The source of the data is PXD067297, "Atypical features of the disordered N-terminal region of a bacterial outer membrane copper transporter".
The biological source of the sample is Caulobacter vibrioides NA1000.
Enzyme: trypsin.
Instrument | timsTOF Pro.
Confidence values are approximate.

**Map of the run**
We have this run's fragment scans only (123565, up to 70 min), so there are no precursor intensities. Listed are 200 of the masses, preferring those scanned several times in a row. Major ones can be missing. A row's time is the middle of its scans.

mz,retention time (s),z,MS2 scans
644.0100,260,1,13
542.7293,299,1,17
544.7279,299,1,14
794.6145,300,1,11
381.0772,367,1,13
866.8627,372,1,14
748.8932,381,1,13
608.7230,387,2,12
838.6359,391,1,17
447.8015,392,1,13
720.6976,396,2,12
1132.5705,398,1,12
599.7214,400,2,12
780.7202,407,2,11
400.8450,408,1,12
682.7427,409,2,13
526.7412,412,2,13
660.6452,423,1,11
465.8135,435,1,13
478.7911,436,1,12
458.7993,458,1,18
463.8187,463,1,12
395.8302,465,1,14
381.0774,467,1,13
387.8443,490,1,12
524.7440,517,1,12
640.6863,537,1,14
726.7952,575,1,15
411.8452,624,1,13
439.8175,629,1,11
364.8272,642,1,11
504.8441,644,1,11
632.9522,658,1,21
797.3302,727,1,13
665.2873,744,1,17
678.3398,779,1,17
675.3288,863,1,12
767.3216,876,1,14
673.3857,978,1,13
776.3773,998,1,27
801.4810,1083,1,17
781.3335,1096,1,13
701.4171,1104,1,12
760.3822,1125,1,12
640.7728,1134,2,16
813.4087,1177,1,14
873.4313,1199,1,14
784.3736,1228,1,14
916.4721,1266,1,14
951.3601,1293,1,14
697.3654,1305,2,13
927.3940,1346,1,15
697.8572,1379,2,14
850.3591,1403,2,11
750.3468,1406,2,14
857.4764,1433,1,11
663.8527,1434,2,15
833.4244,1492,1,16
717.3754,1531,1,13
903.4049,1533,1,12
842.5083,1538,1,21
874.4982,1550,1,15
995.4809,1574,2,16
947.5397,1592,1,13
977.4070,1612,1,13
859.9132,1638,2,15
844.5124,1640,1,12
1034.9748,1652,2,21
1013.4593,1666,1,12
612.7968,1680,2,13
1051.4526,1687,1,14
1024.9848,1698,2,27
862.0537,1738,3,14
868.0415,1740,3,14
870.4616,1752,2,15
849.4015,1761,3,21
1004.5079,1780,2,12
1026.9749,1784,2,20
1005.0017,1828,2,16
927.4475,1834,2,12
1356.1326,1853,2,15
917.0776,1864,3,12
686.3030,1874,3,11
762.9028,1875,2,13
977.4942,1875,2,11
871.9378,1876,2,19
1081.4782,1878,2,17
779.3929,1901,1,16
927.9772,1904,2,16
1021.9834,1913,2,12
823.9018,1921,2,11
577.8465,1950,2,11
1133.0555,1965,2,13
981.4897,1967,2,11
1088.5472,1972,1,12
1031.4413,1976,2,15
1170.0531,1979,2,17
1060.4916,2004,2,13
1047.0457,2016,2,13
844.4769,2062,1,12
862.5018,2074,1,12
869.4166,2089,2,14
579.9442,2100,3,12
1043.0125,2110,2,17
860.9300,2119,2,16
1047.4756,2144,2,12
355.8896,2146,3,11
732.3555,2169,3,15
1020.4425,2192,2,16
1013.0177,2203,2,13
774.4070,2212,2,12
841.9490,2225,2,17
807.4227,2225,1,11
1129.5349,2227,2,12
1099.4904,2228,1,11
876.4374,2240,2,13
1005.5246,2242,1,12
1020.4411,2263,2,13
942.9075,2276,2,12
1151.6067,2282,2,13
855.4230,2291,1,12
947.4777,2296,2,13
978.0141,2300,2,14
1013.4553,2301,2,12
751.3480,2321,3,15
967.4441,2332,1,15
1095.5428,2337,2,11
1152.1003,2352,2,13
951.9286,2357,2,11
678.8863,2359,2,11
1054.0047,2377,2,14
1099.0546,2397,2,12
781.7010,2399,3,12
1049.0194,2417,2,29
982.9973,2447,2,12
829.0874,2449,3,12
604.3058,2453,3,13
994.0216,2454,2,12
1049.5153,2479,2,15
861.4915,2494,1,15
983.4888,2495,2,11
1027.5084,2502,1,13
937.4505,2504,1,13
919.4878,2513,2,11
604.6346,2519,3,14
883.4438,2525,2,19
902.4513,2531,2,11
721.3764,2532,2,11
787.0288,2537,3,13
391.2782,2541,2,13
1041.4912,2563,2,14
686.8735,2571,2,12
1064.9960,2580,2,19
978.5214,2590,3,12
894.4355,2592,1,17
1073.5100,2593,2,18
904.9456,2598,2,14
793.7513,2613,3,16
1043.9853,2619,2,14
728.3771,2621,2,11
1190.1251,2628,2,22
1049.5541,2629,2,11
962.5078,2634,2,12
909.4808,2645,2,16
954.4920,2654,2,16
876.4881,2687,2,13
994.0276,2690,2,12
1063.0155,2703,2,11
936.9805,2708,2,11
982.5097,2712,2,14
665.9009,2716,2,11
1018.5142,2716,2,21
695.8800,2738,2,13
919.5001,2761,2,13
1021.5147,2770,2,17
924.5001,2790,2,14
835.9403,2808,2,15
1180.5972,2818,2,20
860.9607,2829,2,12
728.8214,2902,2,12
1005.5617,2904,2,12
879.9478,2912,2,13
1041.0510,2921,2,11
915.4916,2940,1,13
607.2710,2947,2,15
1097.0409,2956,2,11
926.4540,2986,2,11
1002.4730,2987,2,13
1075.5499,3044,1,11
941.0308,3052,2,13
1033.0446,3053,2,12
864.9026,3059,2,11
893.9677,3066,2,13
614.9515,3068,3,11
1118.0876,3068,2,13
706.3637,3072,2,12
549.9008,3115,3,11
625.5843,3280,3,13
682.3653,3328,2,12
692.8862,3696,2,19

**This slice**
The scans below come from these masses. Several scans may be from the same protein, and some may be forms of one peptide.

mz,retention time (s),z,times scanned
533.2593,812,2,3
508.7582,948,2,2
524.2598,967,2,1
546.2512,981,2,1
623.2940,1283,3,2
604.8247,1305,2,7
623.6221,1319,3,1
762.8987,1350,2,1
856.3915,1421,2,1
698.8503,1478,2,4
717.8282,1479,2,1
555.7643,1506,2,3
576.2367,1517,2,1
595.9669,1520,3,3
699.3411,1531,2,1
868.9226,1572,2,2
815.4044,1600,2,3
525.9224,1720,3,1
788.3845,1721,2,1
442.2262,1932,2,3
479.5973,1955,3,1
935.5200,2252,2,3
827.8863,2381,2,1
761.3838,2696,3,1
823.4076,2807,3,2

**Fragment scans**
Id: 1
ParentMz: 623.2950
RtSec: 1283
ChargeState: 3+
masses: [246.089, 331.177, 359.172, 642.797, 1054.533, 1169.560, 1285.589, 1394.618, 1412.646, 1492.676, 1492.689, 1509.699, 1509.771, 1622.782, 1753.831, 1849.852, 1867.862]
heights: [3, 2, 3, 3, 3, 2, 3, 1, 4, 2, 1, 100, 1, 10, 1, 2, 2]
Ion assignments:
b3+: 246.089
a4+: 331.177
b4+: 359.172
y12++: 642.797
y10+: 1054.533
y11+: 1169.560
y13+: 1412.646
y14-NH3+: 1492.676
y14+: 1509.699
y15+: 1622.782
y16+: 1753.831
parent+: 1867.862
Leading candidate: GGMLPQDDTAPGQRPGDR (confidence 90%)
Source protein: Beta-barrel assembly machine (BAM) protein BamE (bamE, A0A0H3C826)

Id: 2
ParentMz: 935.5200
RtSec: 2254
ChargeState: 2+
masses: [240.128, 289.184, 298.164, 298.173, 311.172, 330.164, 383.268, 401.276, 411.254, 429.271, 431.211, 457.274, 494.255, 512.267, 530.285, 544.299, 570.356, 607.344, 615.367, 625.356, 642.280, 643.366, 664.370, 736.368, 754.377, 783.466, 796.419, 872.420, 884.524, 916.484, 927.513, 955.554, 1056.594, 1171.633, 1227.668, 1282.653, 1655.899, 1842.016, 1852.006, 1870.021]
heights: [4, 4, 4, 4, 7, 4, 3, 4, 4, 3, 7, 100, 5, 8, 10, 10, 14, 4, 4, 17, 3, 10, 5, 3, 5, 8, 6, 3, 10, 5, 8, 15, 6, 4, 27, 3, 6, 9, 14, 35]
Ion assignments:
y3+: 289.184
b3-H2O+: 298.173
internal PAAA: 311.172
internal TID: 330.164
a4+: 401.276
b4-H2O+: 411.254
b4+: 429.271
internal TTID: 431.211
y5+: 457.274
b5+: 544.299
y6+: 570.356
a6+: 615.367
b6-H2O+: 625.356
b6+: 643.366
y8+: 783.466
b8-H2O+: 796.419
y9+: 884.524
y10+: 955.554
y11+: 1056.594
y13+: 1227.668
b13-H2O+: 1282.653
y17+: 1655.899
parent+: 1870.021
Leading candidate: ITTIDVGNTATNVIPAAAK (confidence 99%)
Source protein: Succinyl-diaminopimelate desuccinylase (dapE, B8GYE7)

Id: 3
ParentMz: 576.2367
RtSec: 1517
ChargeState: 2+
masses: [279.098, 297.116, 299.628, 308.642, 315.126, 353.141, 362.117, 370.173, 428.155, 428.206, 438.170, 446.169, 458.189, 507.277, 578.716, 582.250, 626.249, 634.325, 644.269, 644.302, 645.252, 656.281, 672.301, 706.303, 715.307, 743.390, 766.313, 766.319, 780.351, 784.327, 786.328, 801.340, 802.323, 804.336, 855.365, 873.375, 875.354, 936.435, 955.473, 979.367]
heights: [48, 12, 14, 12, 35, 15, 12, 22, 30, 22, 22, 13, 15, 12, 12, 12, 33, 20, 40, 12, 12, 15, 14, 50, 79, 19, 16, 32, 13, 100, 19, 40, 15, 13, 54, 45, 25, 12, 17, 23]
Ion assignments:
y2+: 279.098
b3-H2O+: 297.116
b3+: 315.126
b4-H2O+: 428.155
b4+: 446.169
b6+: 644.269
y7+: 706.303
b7+: 715.307
b8-H2O+: 784.327
b9-H2O+: 855.365
b9+: 873.375
Leading candidate: QGEMPTASAME (confidence 99%)
Source protein: Translation initiation factor IF-3 (infC, B8H312)

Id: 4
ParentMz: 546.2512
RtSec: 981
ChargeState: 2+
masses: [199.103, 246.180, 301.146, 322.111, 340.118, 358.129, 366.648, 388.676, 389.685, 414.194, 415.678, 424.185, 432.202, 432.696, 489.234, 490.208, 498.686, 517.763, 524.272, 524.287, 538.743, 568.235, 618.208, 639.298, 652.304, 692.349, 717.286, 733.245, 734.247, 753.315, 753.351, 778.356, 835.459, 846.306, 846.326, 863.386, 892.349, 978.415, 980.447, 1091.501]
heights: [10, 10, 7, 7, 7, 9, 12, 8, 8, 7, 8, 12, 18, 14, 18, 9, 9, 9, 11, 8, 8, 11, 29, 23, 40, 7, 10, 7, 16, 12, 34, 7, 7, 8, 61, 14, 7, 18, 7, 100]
Ion assignments:
y2+: 246.180
y6++: 388.676
y7++: 432.202
y4+: 524.272
b5+: 568.235
y5+: 639.298
b7+: 846.326
y7+: 863.386
y8+: 978.415
parent+: 1091.501
Leading candidate: IDSHDYDVK (confidence 99%)
Source protein: Translation initiation factor IF-3 (infC, B8H312)

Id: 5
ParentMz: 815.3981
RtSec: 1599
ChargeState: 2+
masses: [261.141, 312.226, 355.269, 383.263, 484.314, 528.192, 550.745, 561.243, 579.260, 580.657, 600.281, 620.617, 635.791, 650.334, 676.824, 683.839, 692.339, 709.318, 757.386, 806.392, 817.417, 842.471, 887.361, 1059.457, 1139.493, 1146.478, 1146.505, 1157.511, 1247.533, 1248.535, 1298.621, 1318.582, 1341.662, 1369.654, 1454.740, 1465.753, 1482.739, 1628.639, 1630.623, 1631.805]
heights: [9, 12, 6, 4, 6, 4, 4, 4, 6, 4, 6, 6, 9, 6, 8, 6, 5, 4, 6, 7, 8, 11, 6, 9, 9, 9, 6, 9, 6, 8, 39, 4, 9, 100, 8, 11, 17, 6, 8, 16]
Ion assignments:
y2+: 261.141
b3+: 312.226
a4+: 355.269
b4+: 383.263
b5+: 484.314
internal PEDDA: 528.192
b13-NH3++: 676.824
y13++: 709.318
parent-H2O++: 806.392
b8+: 842.471
y9+: 1059.457
y10+: 1146.478
y11+: 1247.533
y11+ 13C: 1248.535
b12+: 1298.621
y12+: 1318.582
a13+: 1341.662
b13+: 1369.654
a14+: 1454.740
b14+: 1482.739
Leading candidate: LVVATSDRPEDDAIE (confidence 99%)
Source protein: SpsF-related cytidylyltransferase (CCNA_02946, A0A0H3CBW8)

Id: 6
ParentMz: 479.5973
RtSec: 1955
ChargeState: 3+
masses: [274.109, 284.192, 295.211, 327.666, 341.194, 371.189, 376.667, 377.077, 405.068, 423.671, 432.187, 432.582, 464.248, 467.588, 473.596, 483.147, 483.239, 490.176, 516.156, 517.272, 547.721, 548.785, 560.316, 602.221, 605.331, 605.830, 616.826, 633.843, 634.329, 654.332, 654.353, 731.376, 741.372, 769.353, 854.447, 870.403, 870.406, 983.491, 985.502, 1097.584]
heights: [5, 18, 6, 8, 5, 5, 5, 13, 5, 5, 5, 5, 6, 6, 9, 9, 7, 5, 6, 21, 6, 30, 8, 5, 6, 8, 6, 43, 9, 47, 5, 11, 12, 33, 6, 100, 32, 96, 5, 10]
Ion assignments: nothing assigned
Leading candidate: none found

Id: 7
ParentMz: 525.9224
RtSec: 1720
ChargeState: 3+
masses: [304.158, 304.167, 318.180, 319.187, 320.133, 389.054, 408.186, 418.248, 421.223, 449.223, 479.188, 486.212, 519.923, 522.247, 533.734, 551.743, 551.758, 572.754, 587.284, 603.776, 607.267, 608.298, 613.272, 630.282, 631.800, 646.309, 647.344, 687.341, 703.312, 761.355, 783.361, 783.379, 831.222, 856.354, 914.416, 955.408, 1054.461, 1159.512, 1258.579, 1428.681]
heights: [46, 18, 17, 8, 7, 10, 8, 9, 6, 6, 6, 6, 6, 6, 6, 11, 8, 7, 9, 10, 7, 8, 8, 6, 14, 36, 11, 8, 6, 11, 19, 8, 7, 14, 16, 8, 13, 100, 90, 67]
Ion assignments:
y2+: 304.158
b3+: 318.180
parent-H2O+++: 519.923
y9++: 551.758
y5+: 646.309
y6+: 783.379
y7+: 914.416
y10+: 1159.512
y11+: 1258.579
y13+: 1428.681
Leading candidate: FGLVGSTMHQVDER (confidence 99%)
Source protein: Succinyl-diaminopimelate desuccinylase (dapE, B8GYE7)

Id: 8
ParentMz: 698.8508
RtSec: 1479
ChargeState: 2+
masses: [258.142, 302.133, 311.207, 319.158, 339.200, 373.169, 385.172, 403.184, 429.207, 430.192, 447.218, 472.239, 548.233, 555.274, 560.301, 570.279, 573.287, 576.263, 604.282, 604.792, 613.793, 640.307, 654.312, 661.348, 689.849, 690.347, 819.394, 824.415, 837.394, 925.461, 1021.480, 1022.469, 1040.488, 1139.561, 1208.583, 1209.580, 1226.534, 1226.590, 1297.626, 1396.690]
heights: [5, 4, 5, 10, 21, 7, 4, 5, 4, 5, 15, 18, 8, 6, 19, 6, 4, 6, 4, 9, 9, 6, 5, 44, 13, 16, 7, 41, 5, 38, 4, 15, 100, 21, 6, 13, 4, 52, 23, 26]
Ion assignments:
b3+: 258.142
y3-NH3+: 302.133
y3+: 319.158
b4-H2O+: 339.200
internal ASVD: 373.169
internal SVDT: 403.184
y4-H2O+: 429.207
y4-NH3+: 430.192
y4+: 447.218
b5+: 472.239
b6-H2O+: 555.274
y5+: 560.301
y10++: 570.279
b6+: 573.287
y11-H2O++: 604.792
y11++: 613.793
y12-H2O++: 640.307
y6+: 661.348
parent-H2O++: 689.849
parent-NH3++: 690.347
b8-H2O+: 819.394
y7+: 824.415
b8+: 837.394
y8+: 925.461
y9-H2O+: 1022.469
y9+: 1040.488
y10+: 1139.561
y11-H2O+: 1208.583
y11+: 1226.590
y12+: 1297.626
parent+: 1396.690
Leading candidate: VASVDTYTLQDGK (confidence 99%)
Source protein: Beta-barrel assembly machine (BAM) protein BamE (bamE, A0A0H3C826)

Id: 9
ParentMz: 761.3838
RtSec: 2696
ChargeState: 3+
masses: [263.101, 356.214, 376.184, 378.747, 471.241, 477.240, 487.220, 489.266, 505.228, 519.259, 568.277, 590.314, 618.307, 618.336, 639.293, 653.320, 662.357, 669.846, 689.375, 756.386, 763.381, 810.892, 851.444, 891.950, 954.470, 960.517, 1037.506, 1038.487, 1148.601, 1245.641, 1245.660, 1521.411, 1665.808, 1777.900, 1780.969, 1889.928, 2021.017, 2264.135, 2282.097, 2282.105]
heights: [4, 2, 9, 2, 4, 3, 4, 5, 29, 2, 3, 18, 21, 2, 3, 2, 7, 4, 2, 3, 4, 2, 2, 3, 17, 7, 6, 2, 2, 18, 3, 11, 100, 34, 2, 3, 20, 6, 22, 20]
Ion assignments:
b9++: 519.259
b11++: 618.307
b5+: 639.293
y6+: 662.357
b7+: 851.444
y9+: 960.517
b9+: 1037.506
y11+: 1148.601
y12+: 1245.660
Leading candidate: IIDHC(cam)IVGEPTSANLLGDMVK (confidence 90%)
Source protein: Succinyl-diaminopimelate desuccinylase (dapE, B8GYE7)

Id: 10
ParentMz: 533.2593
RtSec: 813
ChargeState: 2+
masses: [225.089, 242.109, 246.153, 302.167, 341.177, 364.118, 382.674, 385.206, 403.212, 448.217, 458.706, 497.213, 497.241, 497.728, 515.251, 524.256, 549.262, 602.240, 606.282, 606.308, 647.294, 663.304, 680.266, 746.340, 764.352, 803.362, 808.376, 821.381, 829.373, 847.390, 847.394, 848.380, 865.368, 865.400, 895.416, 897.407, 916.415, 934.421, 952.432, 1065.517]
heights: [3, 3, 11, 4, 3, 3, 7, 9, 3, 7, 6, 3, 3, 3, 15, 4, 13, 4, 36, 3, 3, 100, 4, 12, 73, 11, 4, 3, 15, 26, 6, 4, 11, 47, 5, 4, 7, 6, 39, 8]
Ion assignments:
y2+: 246.153
b3+: 302.167
b4-H2O+: 385.206
y4+: 448.217
parent-H2O++: 524.256
y5+: 549.262
y6+: 606.282
y7+: 663.304
y8-H2O+: 746.340
y8+: 764.352
y9-H2O+: 847.390
y9-NH3+: 848.380
y9+: 865.400
y10-H2O+: 934.421
y10+: 952.432
parent+: 1065.517
Leading candidate: LSTTGGTSDAR (confidence 99%)
Source protein: Succinyl-diaminopimelate desuccinylase (dapE, B8GYE7)

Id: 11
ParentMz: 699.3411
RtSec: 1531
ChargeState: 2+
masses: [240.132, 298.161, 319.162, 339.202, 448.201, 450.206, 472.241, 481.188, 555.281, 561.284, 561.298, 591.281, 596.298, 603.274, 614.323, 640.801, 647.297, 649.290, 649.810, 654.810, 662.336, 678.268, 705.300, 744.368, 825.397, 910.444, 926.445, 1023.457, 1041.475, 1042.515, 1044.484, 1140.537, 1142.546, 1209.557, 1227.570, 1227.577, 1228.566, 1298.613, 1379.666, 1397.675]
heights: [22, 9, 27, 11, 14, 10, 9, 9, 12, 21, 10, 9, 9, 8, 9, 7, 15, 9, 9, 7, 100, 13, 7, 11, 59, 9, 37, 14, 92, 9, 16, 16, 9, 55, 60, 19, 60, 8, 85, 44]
Compared with scan 8, this peptide measures about 0.98 Da heavier. The peaks in common include that scan's b5+ and y3+. Moved by the same mass: that scan's y4+ to 448.201, y5+ to 561.284, y6+ to 662.336, y7+ to 825.397, y8+ to 926.445.
Ion assignments:
b3-H2O+: 240.132
y3+: 319.162
b4-H2O+: 339.202
y4+: 448.201
b5+: 472.241
b6-H2O+: 555.281
y5+: 561.284
y12-H2O++: 640.801
y12++: 649.810
y6+: 662.336
y7+: 825.397
y8+: 926.445
y9-H2O+: 1023.457
y9+: 1041.475
y10+: 1140.537
y11-H2O+: 1209.557
y11+: 1227.577
y12+: 1298.613
parent+: 1397.675
Leading candidate: VASVDTYTLQ(deam)DGK (confidence 99%)
Source protein: Beta-barrel assembly machine (BAM) protein BamE (bamE, A0A0H3C826)

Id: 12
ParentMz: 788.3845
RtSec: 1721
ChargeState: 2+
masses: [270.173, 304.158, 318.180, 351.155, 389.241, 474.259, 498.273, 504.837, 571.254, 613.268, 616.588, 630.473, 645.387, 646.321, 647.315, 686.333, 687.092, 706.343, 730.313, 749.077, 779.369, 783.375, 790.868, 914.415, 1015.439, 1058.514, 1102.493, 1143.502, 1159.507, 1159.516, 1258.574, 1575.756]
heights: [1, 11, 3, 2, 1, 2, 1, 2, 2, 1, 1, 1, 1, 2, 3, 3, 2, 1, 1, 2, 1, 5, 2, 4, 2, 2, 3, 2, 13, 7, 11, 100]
The same neutral mass as scan 7, in a different charge state and at about the same time. The peaks in common include scan 7's b3+, y2+, y5+, y6+, y7+, y10+ and y11+.
Ion assignments:
y2+: 304.158
b3+: 318.180
y10-H2O++: 571.254
y5+: 646.321
y12++: 686.333
y13-NH3++: 706.343
parent-H2O++: 779.369
y6+: 783.375
y7+: 914.415
b10+: 1058.514
y9+: 1102.493
y10+: 1159.516
y11+: 1258.574
parent+: 1575.756
Leading candidate: FGLVGSTMHQVDER (confidence 99%)
Source protein: Succinyl-diaminopimelate desuccinylase (dapE, B8GYE7)

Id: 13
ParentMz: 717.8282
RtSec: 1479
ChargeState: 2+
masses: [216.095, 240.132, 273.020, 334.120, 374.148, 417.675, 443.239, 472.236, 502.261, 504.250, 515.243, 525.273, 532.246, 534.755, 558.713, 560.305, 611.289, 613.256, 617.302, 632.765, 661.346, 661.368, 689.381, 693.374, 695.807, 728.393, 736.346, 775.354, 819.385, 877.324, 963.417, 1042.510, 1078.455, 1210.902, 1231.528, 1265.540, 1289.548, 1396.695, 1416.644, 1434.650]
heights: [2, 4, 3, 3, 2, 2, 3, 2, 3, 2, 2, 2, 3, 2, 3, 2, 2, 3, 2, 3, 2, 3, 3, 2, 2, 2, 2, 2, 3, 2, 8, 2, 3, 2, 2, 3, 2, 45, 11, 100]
Ion assignments:
b3-H2O+: 240.132
b5+: 472.236
y11++: 632.765
b7+: 736.346
b8-H2O+: 819.385
y8+: 963.417
y9+: 1078.455
b11+: 1231.528
parent+: 1434.650
Leading candidate: VASVDTYTLQDGK and a potassium ion in place of a proton (+37.956 Da), position not fixed by the fragments (confidence 40%); other (confidence 60%)
Source protein: Beta-barrel assembly machine (BAM) protein BamE (bamE, A0A0H3C826), if the peptide is right

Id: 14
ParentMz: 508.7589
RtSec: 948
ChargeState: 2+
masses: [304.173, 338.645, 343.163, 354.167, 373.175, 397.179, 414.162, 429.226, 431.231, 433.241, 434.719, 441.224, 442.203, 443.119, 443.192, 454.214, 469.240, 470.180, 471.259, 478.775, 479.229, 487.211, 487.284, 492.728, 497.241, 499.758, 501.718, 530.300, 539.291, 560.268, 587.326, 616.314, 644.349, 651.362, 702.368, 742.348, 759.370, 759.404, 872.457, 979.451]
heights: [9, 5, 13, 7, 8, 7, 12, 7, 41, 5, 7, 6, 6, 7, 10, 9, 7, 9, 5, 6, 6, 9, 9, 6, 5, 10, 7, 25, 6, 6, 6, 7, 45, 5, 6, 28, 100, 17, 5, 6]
Ion assignments:
b4+: 373.175
y3+: 431.231
b5-NH3+: 470.180
b5+: 487.211
parent-H2O++: 499.758
y4+: 530.300
y5+: 644.349
y6-NH3+: 742.348
y6+: 759.370
y7+: 872.457
Leading candidate: GSLDNVQQR (confidence 99%)
Source protein: SpsF-related cytidylyltransferase (CCNA_02946, A0A0H3CBW8)

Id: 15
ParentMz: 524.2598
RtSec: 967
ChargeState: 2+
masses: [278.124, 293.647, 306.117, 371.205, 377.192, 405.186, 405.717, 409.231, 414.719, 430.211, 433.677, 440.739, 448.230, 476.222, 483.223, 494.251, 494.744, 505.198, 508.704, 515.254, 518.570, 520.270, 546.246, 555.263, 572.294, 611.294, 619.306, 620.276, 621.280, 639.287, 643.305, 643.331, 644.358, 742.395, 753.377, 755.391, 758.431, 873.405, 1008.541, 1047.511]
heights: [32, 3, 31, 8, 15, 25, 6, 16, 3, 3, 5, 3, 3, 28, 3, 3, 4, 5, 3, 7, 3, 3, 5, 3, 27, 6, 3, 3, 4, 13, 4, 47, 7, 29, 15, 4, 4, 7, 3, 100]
Ion assignments:
a3+: 278.124
b3+: 306.117
a4+: 377.192
b4+: 405.186
y3+: 409.231
a5+: 448.230
b5+: 476.222
parent-H2O++: 515.254
y4-NH3+: 555.263
y4+: 572.294
a6+: 611.294
b6-H2O+: 621.280
b6+: 639.287
y5+: 643.331
y6+: 742.395
b8+: 873.405
parent+: 1047.511
Leading candidate: (pyro)-QGHVAYPHR (confidence 99%)
Source protein: Succinyl-diaminopimelate desuccinylase (dapE, B8GYE7)

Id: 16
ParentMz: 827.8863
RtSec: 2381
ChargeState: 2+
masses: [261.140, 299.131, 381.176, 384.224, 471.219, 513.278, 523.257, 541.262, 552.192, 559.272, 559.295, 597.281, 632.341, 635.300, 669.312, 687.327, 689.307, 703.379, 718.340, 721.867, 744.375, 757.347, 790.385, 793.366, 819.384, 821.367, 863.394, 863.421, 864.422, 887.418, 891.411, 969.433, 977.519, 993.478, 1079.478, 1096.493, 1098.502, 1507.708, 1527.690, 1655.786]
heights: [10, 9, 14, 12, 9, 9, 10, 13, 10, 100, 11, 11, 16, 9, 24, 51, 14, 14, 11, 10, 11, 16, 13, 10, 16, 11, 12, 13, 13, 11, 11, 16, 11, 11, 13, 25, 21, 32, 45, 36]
Ion assignments:
y2+: 261.140
y5-H2O+: 541.262
y5+: 559.272
y6-H2O+: 669.312
y6+: 687.327
a8+: 793.366
b8+: 821.367
y8+: 891.411
b10-NH3+: 1079.478
b10+: 1096.493
b14+: 1507.708
Leading candidate: VLDDGYTGFQPSNLE (confidence 90%)
Source protein: Succinyl-diaminopimelate desuccinylase (dapE, B8GYE7)

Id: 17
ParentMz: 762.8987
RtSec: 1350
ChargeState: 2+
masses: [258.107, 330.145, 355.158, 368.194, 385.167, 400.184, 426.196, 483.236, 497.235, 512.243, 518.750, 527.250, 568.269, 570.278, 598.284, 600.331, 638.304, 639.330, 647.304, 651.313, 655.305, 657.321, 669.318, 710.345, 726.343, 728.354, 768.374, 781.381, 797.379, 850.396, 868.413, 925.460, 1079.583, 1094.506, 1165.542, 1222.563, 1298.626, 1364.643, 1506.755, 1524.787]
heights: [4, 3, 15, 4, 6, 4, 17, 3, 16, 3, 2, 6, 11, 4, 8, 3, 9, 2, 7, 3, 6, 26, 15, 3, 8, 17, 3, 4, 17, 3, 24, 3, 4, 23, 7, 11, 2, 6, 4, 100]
Ion assignments:
y9-NH3++: 512.243
y10++: 570.278
b6+: 600.331
y8+: 925.460
parent+: 1524.787
Leading candidate: KVASVDTYTLQDGK (confidence 40%); other (confidence 60%)
Source protein: Beta-barrel assembly machine (BAM) protein BamE (bamE, A0A0H3C826), if the peptide is right

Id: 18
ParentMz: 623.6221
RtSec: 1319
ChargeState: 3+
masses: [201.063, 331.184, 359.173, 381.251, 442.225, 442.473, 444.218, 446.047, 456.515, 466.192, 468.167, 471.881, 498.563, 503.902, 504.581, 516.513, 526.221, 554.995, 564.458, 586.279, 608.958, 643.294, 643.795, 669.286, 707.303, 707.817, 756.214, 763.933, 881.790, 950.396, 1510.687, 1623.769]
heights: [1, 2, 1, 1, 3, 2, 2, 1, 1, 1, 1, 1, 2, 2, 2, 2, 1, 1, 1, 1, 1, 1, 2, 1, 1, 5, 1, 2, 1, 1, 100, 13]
Compared with scan 1, the neutral mass is about 0.98 Da heavier. The peaks in common include that scan's b4+. Shifted by that mass, divided by the ion's charge: scan 1's y12++ to 643.294, y14+ to 1510.687, y15+ to 1623.769.
Ion assignments:
b4+: 359.173
y8++: 442.225
y4+: 444.218
y12++: 643.294
y12++ 13C: 643.795
y14+: 1510.687
y15+: 1623.769
Leading candidate: GGMLPQDDTAPGQ(deam)RPGDR (confidence 80%); other (confidence 20%)
Source protein: Beta-barrel assembly machine (BAM) protein BamE (bamE, A0A0H3C826), if the peptide is right

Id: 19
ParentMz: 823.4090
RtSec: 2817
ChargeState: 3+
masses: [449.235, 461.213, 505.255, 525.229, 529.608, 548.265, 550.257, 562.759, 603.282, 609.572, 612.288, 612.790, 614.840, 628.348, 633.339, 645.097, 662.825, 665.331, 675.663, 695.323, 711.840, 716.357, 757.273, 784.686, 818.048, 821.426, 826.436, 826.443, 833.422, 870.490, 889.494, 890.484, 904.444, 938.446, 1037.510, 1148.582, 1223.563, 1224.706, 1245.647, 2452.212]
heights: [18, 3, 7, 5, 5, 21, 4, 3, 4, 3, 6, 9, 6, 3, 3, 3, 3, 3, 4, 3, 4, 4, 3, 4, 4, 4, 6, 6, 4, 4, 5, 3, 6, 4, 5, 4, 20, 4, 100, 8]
Against scan 9, this peptide measures about 186.08 Da heavier. Shared peaks include scan 9's y11+ and y12+. Moved by the same mass, divided by the ion's charge: scan 9's b7+ to 1037.510 (b9+ here), b9+ to 1223.563 (b11+ here), b9++ to 612.288 (b11++ here).
Ion assignments:
b11-H2O++: 603.282
b11++: 612.288
b11++ 13C: 612.790
b6+: 665.331
y14++: 716.357
y8+: 889.494
b8+: 938.446
b9+: 1037.510
y11+: 1148.582
b11+: 1223.563
y12+: 1245.647
Leading candidate: GEIIDHC(cam)IVGEPTSANLLGDMVK (confidence 90%)
Source protein: Succinyl-diaminopimelate desuccinylase (dapE, B8GYE7)

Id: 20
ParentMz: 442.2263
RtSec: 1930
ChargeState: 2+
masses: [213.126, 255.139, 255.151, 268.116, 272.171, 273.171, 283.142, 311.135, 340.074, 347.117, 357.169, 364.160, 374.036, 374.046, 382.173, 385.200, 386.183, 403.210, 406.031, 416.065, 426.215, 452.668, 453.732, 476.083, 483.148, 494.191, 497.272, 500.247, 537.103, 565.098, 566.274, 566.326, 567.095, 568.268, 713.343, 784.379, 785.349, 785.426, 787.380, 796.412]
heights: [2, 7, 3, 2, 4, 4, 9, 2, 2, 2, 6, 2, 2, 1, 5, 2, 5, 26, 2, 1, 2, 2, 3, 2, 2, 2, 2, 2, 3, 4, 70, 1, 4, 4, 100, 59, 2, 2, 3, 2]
Ion assignments:
y2+: 272.171
internal AFY: 382.173
y3-H2O+: 385.200
y3-NH3+: 386.183
y3+: 403.210
y4+: 566.274
y5+: 713.343
y6+: 784.379
Leading candidate: VAFYMPR (confidence 99%)
Source protein: Beta-barrel assembly machine (BAM) protein BamE (bamE, A0A0H3C826)

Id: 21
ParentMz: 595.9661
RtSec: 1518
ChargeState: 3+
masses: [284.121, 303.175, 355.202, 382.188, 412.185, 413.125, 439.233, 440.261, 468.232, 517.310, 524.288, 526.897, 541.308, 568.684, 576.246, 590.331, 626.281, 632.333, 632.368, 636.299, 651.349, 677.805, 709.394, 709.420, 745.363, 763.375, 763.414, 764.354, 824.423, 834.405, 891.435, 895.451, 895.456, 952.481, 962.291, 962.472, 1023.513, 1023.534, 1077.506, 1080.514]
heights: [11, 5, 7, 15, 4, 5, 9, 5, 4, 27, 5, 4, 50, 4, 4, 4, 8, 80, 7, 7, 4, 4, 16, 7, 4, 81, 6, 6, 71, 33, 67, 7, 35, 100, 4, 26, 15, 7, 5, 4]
Ion assignments:
internal PAD: 284.121
y2+: 303.175
b7++: 355.202
y6++: 382.188
b9-H2O++: 439.233
b4+: 440.261
b10-NH3++: 468.232
y4+: 517.310
b5-NH3+: 524.288
b5+: 541.308
b13-H2O++: 626.281
y5+: 632.333
b7+: 709.394
y6-H2O+: 745.363
y6+: 763.375
b8+: 824.423
y7+: 834.405
y8+: 891.435
b9+: 895.456
b10+: 952.481
y9+: 962.472
b11+: 1023.513
y10+: 1077.506
Leading candidate: RPSVTPADAGAMDTLQR (confidence 99%)
Source protein: Succinyl-diaminopimelate desuccinylase (dapE, B8GYE7)

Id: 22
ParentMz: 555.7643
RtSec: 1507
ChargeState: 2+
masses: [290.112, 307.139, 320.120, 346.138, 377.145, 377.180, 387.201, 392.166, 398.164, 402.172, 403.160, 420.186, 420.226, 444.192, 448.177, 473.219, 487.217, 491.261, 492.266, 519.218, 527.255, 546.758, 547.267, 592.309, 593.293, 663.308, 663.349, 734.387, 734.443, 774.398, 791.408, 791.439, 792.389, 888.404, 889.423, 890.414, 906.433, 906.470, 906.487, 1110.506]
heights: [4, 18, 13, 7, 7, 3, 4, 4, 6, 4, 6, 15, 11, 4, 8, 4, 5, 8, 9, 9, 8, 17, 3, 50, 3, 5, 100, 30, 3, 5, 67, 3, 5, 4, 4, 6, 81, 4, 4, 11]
Ion assignments:
y2-NH3+: 290.112
y2+: 307.139
b3+: 320.120
b4+: 377.145
y8-H2O++: 387.201
a5+: 420.186
y3+: 420.226
b5+: 448.177
y4+: 491.261
b6+: 519.218
y10++: 527.255
parent-H2O++: 546.758
y5+: 592.309
y6+: 663.349
y7+: 734.387
y8+: 791.408
y9+: 906.433
Leading candidate: GFDGAATALC(cam)K (confidence 99%)
Source protein: Succinyl-diaminopimelate desuccinylase (dapE, B8GYE7)

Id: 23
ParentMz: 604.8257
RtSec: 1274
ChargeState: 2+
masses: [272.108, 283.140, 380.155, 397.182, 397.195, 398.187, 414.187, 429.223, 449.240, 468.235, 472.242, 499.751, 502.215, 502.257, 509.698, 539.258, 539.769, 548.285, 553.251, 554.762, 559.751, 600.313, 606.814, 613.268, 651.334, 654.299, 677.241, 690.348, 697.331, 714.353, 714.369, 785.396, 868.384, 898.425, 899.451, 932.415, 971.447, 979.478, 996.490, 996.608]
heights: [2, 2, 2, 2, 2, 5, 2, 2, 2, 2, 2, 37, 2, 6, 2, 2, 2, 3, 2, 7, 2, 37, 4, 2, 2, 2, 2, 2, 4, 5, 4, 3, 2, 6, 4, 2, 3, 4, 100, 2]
Ion assignments:
internal PNA: 283.140
internal PNAN: 397.182
y10-NH3++: 539.769
y10++: 548.285
y5+: 600.313
y6-NH3+: 697.331
y6+: 714.353
y7+: 785.396
y8+: 899.451
y9-NH3+: 979.478
y9+: 996.490
Leading candidate: IVPNANPPVC(cam)K (confidence 99%)
Source protein: Translation initiation factor IF-3 (infC, B8H312)

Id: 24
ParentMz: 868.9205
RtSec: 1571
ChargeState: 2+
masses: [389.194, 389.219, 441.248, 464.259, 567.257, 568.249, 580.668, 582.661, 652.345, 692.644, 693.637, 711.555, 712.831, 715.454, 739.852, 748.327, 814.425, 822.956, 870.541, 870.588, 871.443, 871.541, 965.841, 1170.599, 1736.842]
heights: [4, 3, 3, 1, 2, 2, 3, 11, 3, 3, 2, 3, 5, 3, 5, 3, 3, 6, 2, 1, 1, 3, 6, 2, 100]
Ion assignments:
b4+: 389.219
b9++: 464.259
y5+: 567.257
y10++: 568.249
b8+: 814.425
b11+: 1170.599
parent+: 1736.842
Leading candidate: AFVAGRPDLQDYGGDR (confidence 90%)
Source protein: SpsF-related cytidylyltransferase (CCNA_02946, A0A0H3CBW8)

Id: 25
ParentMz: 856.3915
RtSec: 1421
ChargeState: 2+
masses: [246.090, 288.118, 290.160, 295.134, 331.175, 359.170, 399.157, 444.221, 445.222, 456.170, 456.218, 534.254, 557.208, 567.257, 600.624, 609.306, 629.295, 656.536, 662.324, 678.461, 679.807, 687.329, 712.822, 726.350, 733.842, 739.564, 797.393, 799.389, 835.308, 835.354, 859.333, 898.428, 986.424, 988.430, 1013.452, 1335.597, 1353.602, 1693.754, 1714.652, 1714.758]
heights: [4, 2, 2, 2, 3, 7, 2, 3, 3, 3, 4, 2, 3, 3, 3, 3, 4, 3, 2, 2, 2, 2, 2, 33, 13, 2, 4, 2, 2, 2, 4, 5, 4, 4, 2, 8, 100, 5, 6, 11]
Against scan 1, this peptide measures about 156.09 Da lighter. The peaks in common include that scan's b3+ and b4+. Moved by the same mass: that scan's y10+ to 898.428 (y9+ here), y11+ to 1013.452 (y10+ here), y14+ to 1353.602 (y13+ here).
Ion assignments:
b3+: 246.090
y3+: 288.118
b4+: 359.170
y4+: 444.221
internal PQDD: 456.170
b5+: 456.218
b6-NH3+: 567.257
y6+: 629.295
b14++: 712.822
y7+: 726.350
y14++: 733.842
y8+: 797.393
y9+: 898.428
b10+: 986.424
y10+: 1013.452
y13-H2O+: 1335.597
y13+: 1353.602
Leading candidate: GGMLPQDDTAPGQRPGD (confidence 99%)
Source protein: Beta-barrel assembly machine (BAM) protein BamE (bamE, A0A0H3C826)

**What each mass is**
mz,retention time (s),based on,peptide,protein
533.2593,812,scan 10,LSTTGGTSDAR,dapE
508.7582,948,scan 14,GSLDNVQQR,SpsF-related cytidylyltransferase (A0A0H3CBW8)
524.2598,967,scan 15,(pyro)-QGHVAYPHR,dapE
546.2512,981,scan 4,IDSHDYDVK,infC
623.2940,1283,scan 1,GGMLPQDDTAPGQRPGDR,bamE
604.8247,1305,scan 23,IVPNANPPVC(cam)K,infC
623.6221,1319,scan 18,GGMLPQDDTAPGQ(deam)RPGDR (uncertain),"bamE, if the peptide is right"
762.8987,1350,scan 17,KVASVDTYTLQDGK (only a guess),"bamE, if the peptide is right"
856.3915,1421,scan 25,GGMLPQDDTAPGQRPGD,bamE
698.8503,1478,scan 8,VASVDTYTLQDGK,bamE
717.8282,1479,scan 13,"VASVDTYTLQDGK plus a potassium ion in place of a proton (+37.956 Da), site not determined (only a guess)","bamE, if the peptide is right"
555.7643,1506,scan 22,GFDGAATALC(cam)K,dapE
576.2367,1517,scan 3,QGEMPTASAME,infC
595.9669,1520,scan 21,RPSVTPADAGAMDTLQR,dapE
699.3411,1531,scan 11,VASVDTYTLQ(deam)DGK,bamE
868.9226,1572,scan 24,AFVAGRPDLQDYGGDR,SpsF-related cytidylyltransferase (A0A0H3CBW8)
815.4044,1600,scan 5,LVVATSDRPEDDAIE,SpsF-related cytidylyltransferase (A0A0H3CBW8)
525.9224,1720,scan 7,FGLVGSTMHQVDER,dapE
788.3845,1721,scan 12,FGLVGSTMHQVDER,dapE
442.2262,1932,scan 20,VAFYMPR,bamE
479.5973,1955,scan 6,unassigned,-
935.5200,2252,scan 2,ITTIDVGNTATNVIPAAAK,dapE
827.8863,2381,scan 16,VLDDGYTGFQPSNLE,dapE
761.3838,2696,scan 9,IIDHC(cam)IVGEPTSANLLGDMVK,dapE
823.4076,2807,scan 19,GEIIDHC(cam)IVGEPTSANLLGDMVK,dapE

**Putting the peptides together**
- Scans 1, 8, 11, 20 and 25: 4 peptides of Beta-barrel assembly machine (BAM) protein BamE (bamE, A0A0H3C826). These scans cover residues 78-84, 102-114 and 143-160 of its 160 residues. Scans 13, 17 and 18 may belong here too.
- Scans 2, 7, 9, 10, 12, 15, 16, 19, 21 and 22: 9 peptides of Succinyl-diaminopimelate desuccinylase (dapE, B8GYE7). These scans cover residues 23-39, 157-179, 196-204, 223-256, 286-296, 327-337 and 348-361 of its 386 residues.
- Scans 3, 4 and 23: 3 peptides of Translation initiation factor IF-3 (infC, B8H312). These scans cover residues 31-41, 53-63 and 99-107 of its 173 residues.
- Scans 5, 14 and 24: 3 peptides of SpsF-related cytidylyltransferase (CCNA_02946, A0A0H3CBW8). These scans cover residues 45-59, 72-80 and 221-236 of its 238 residues.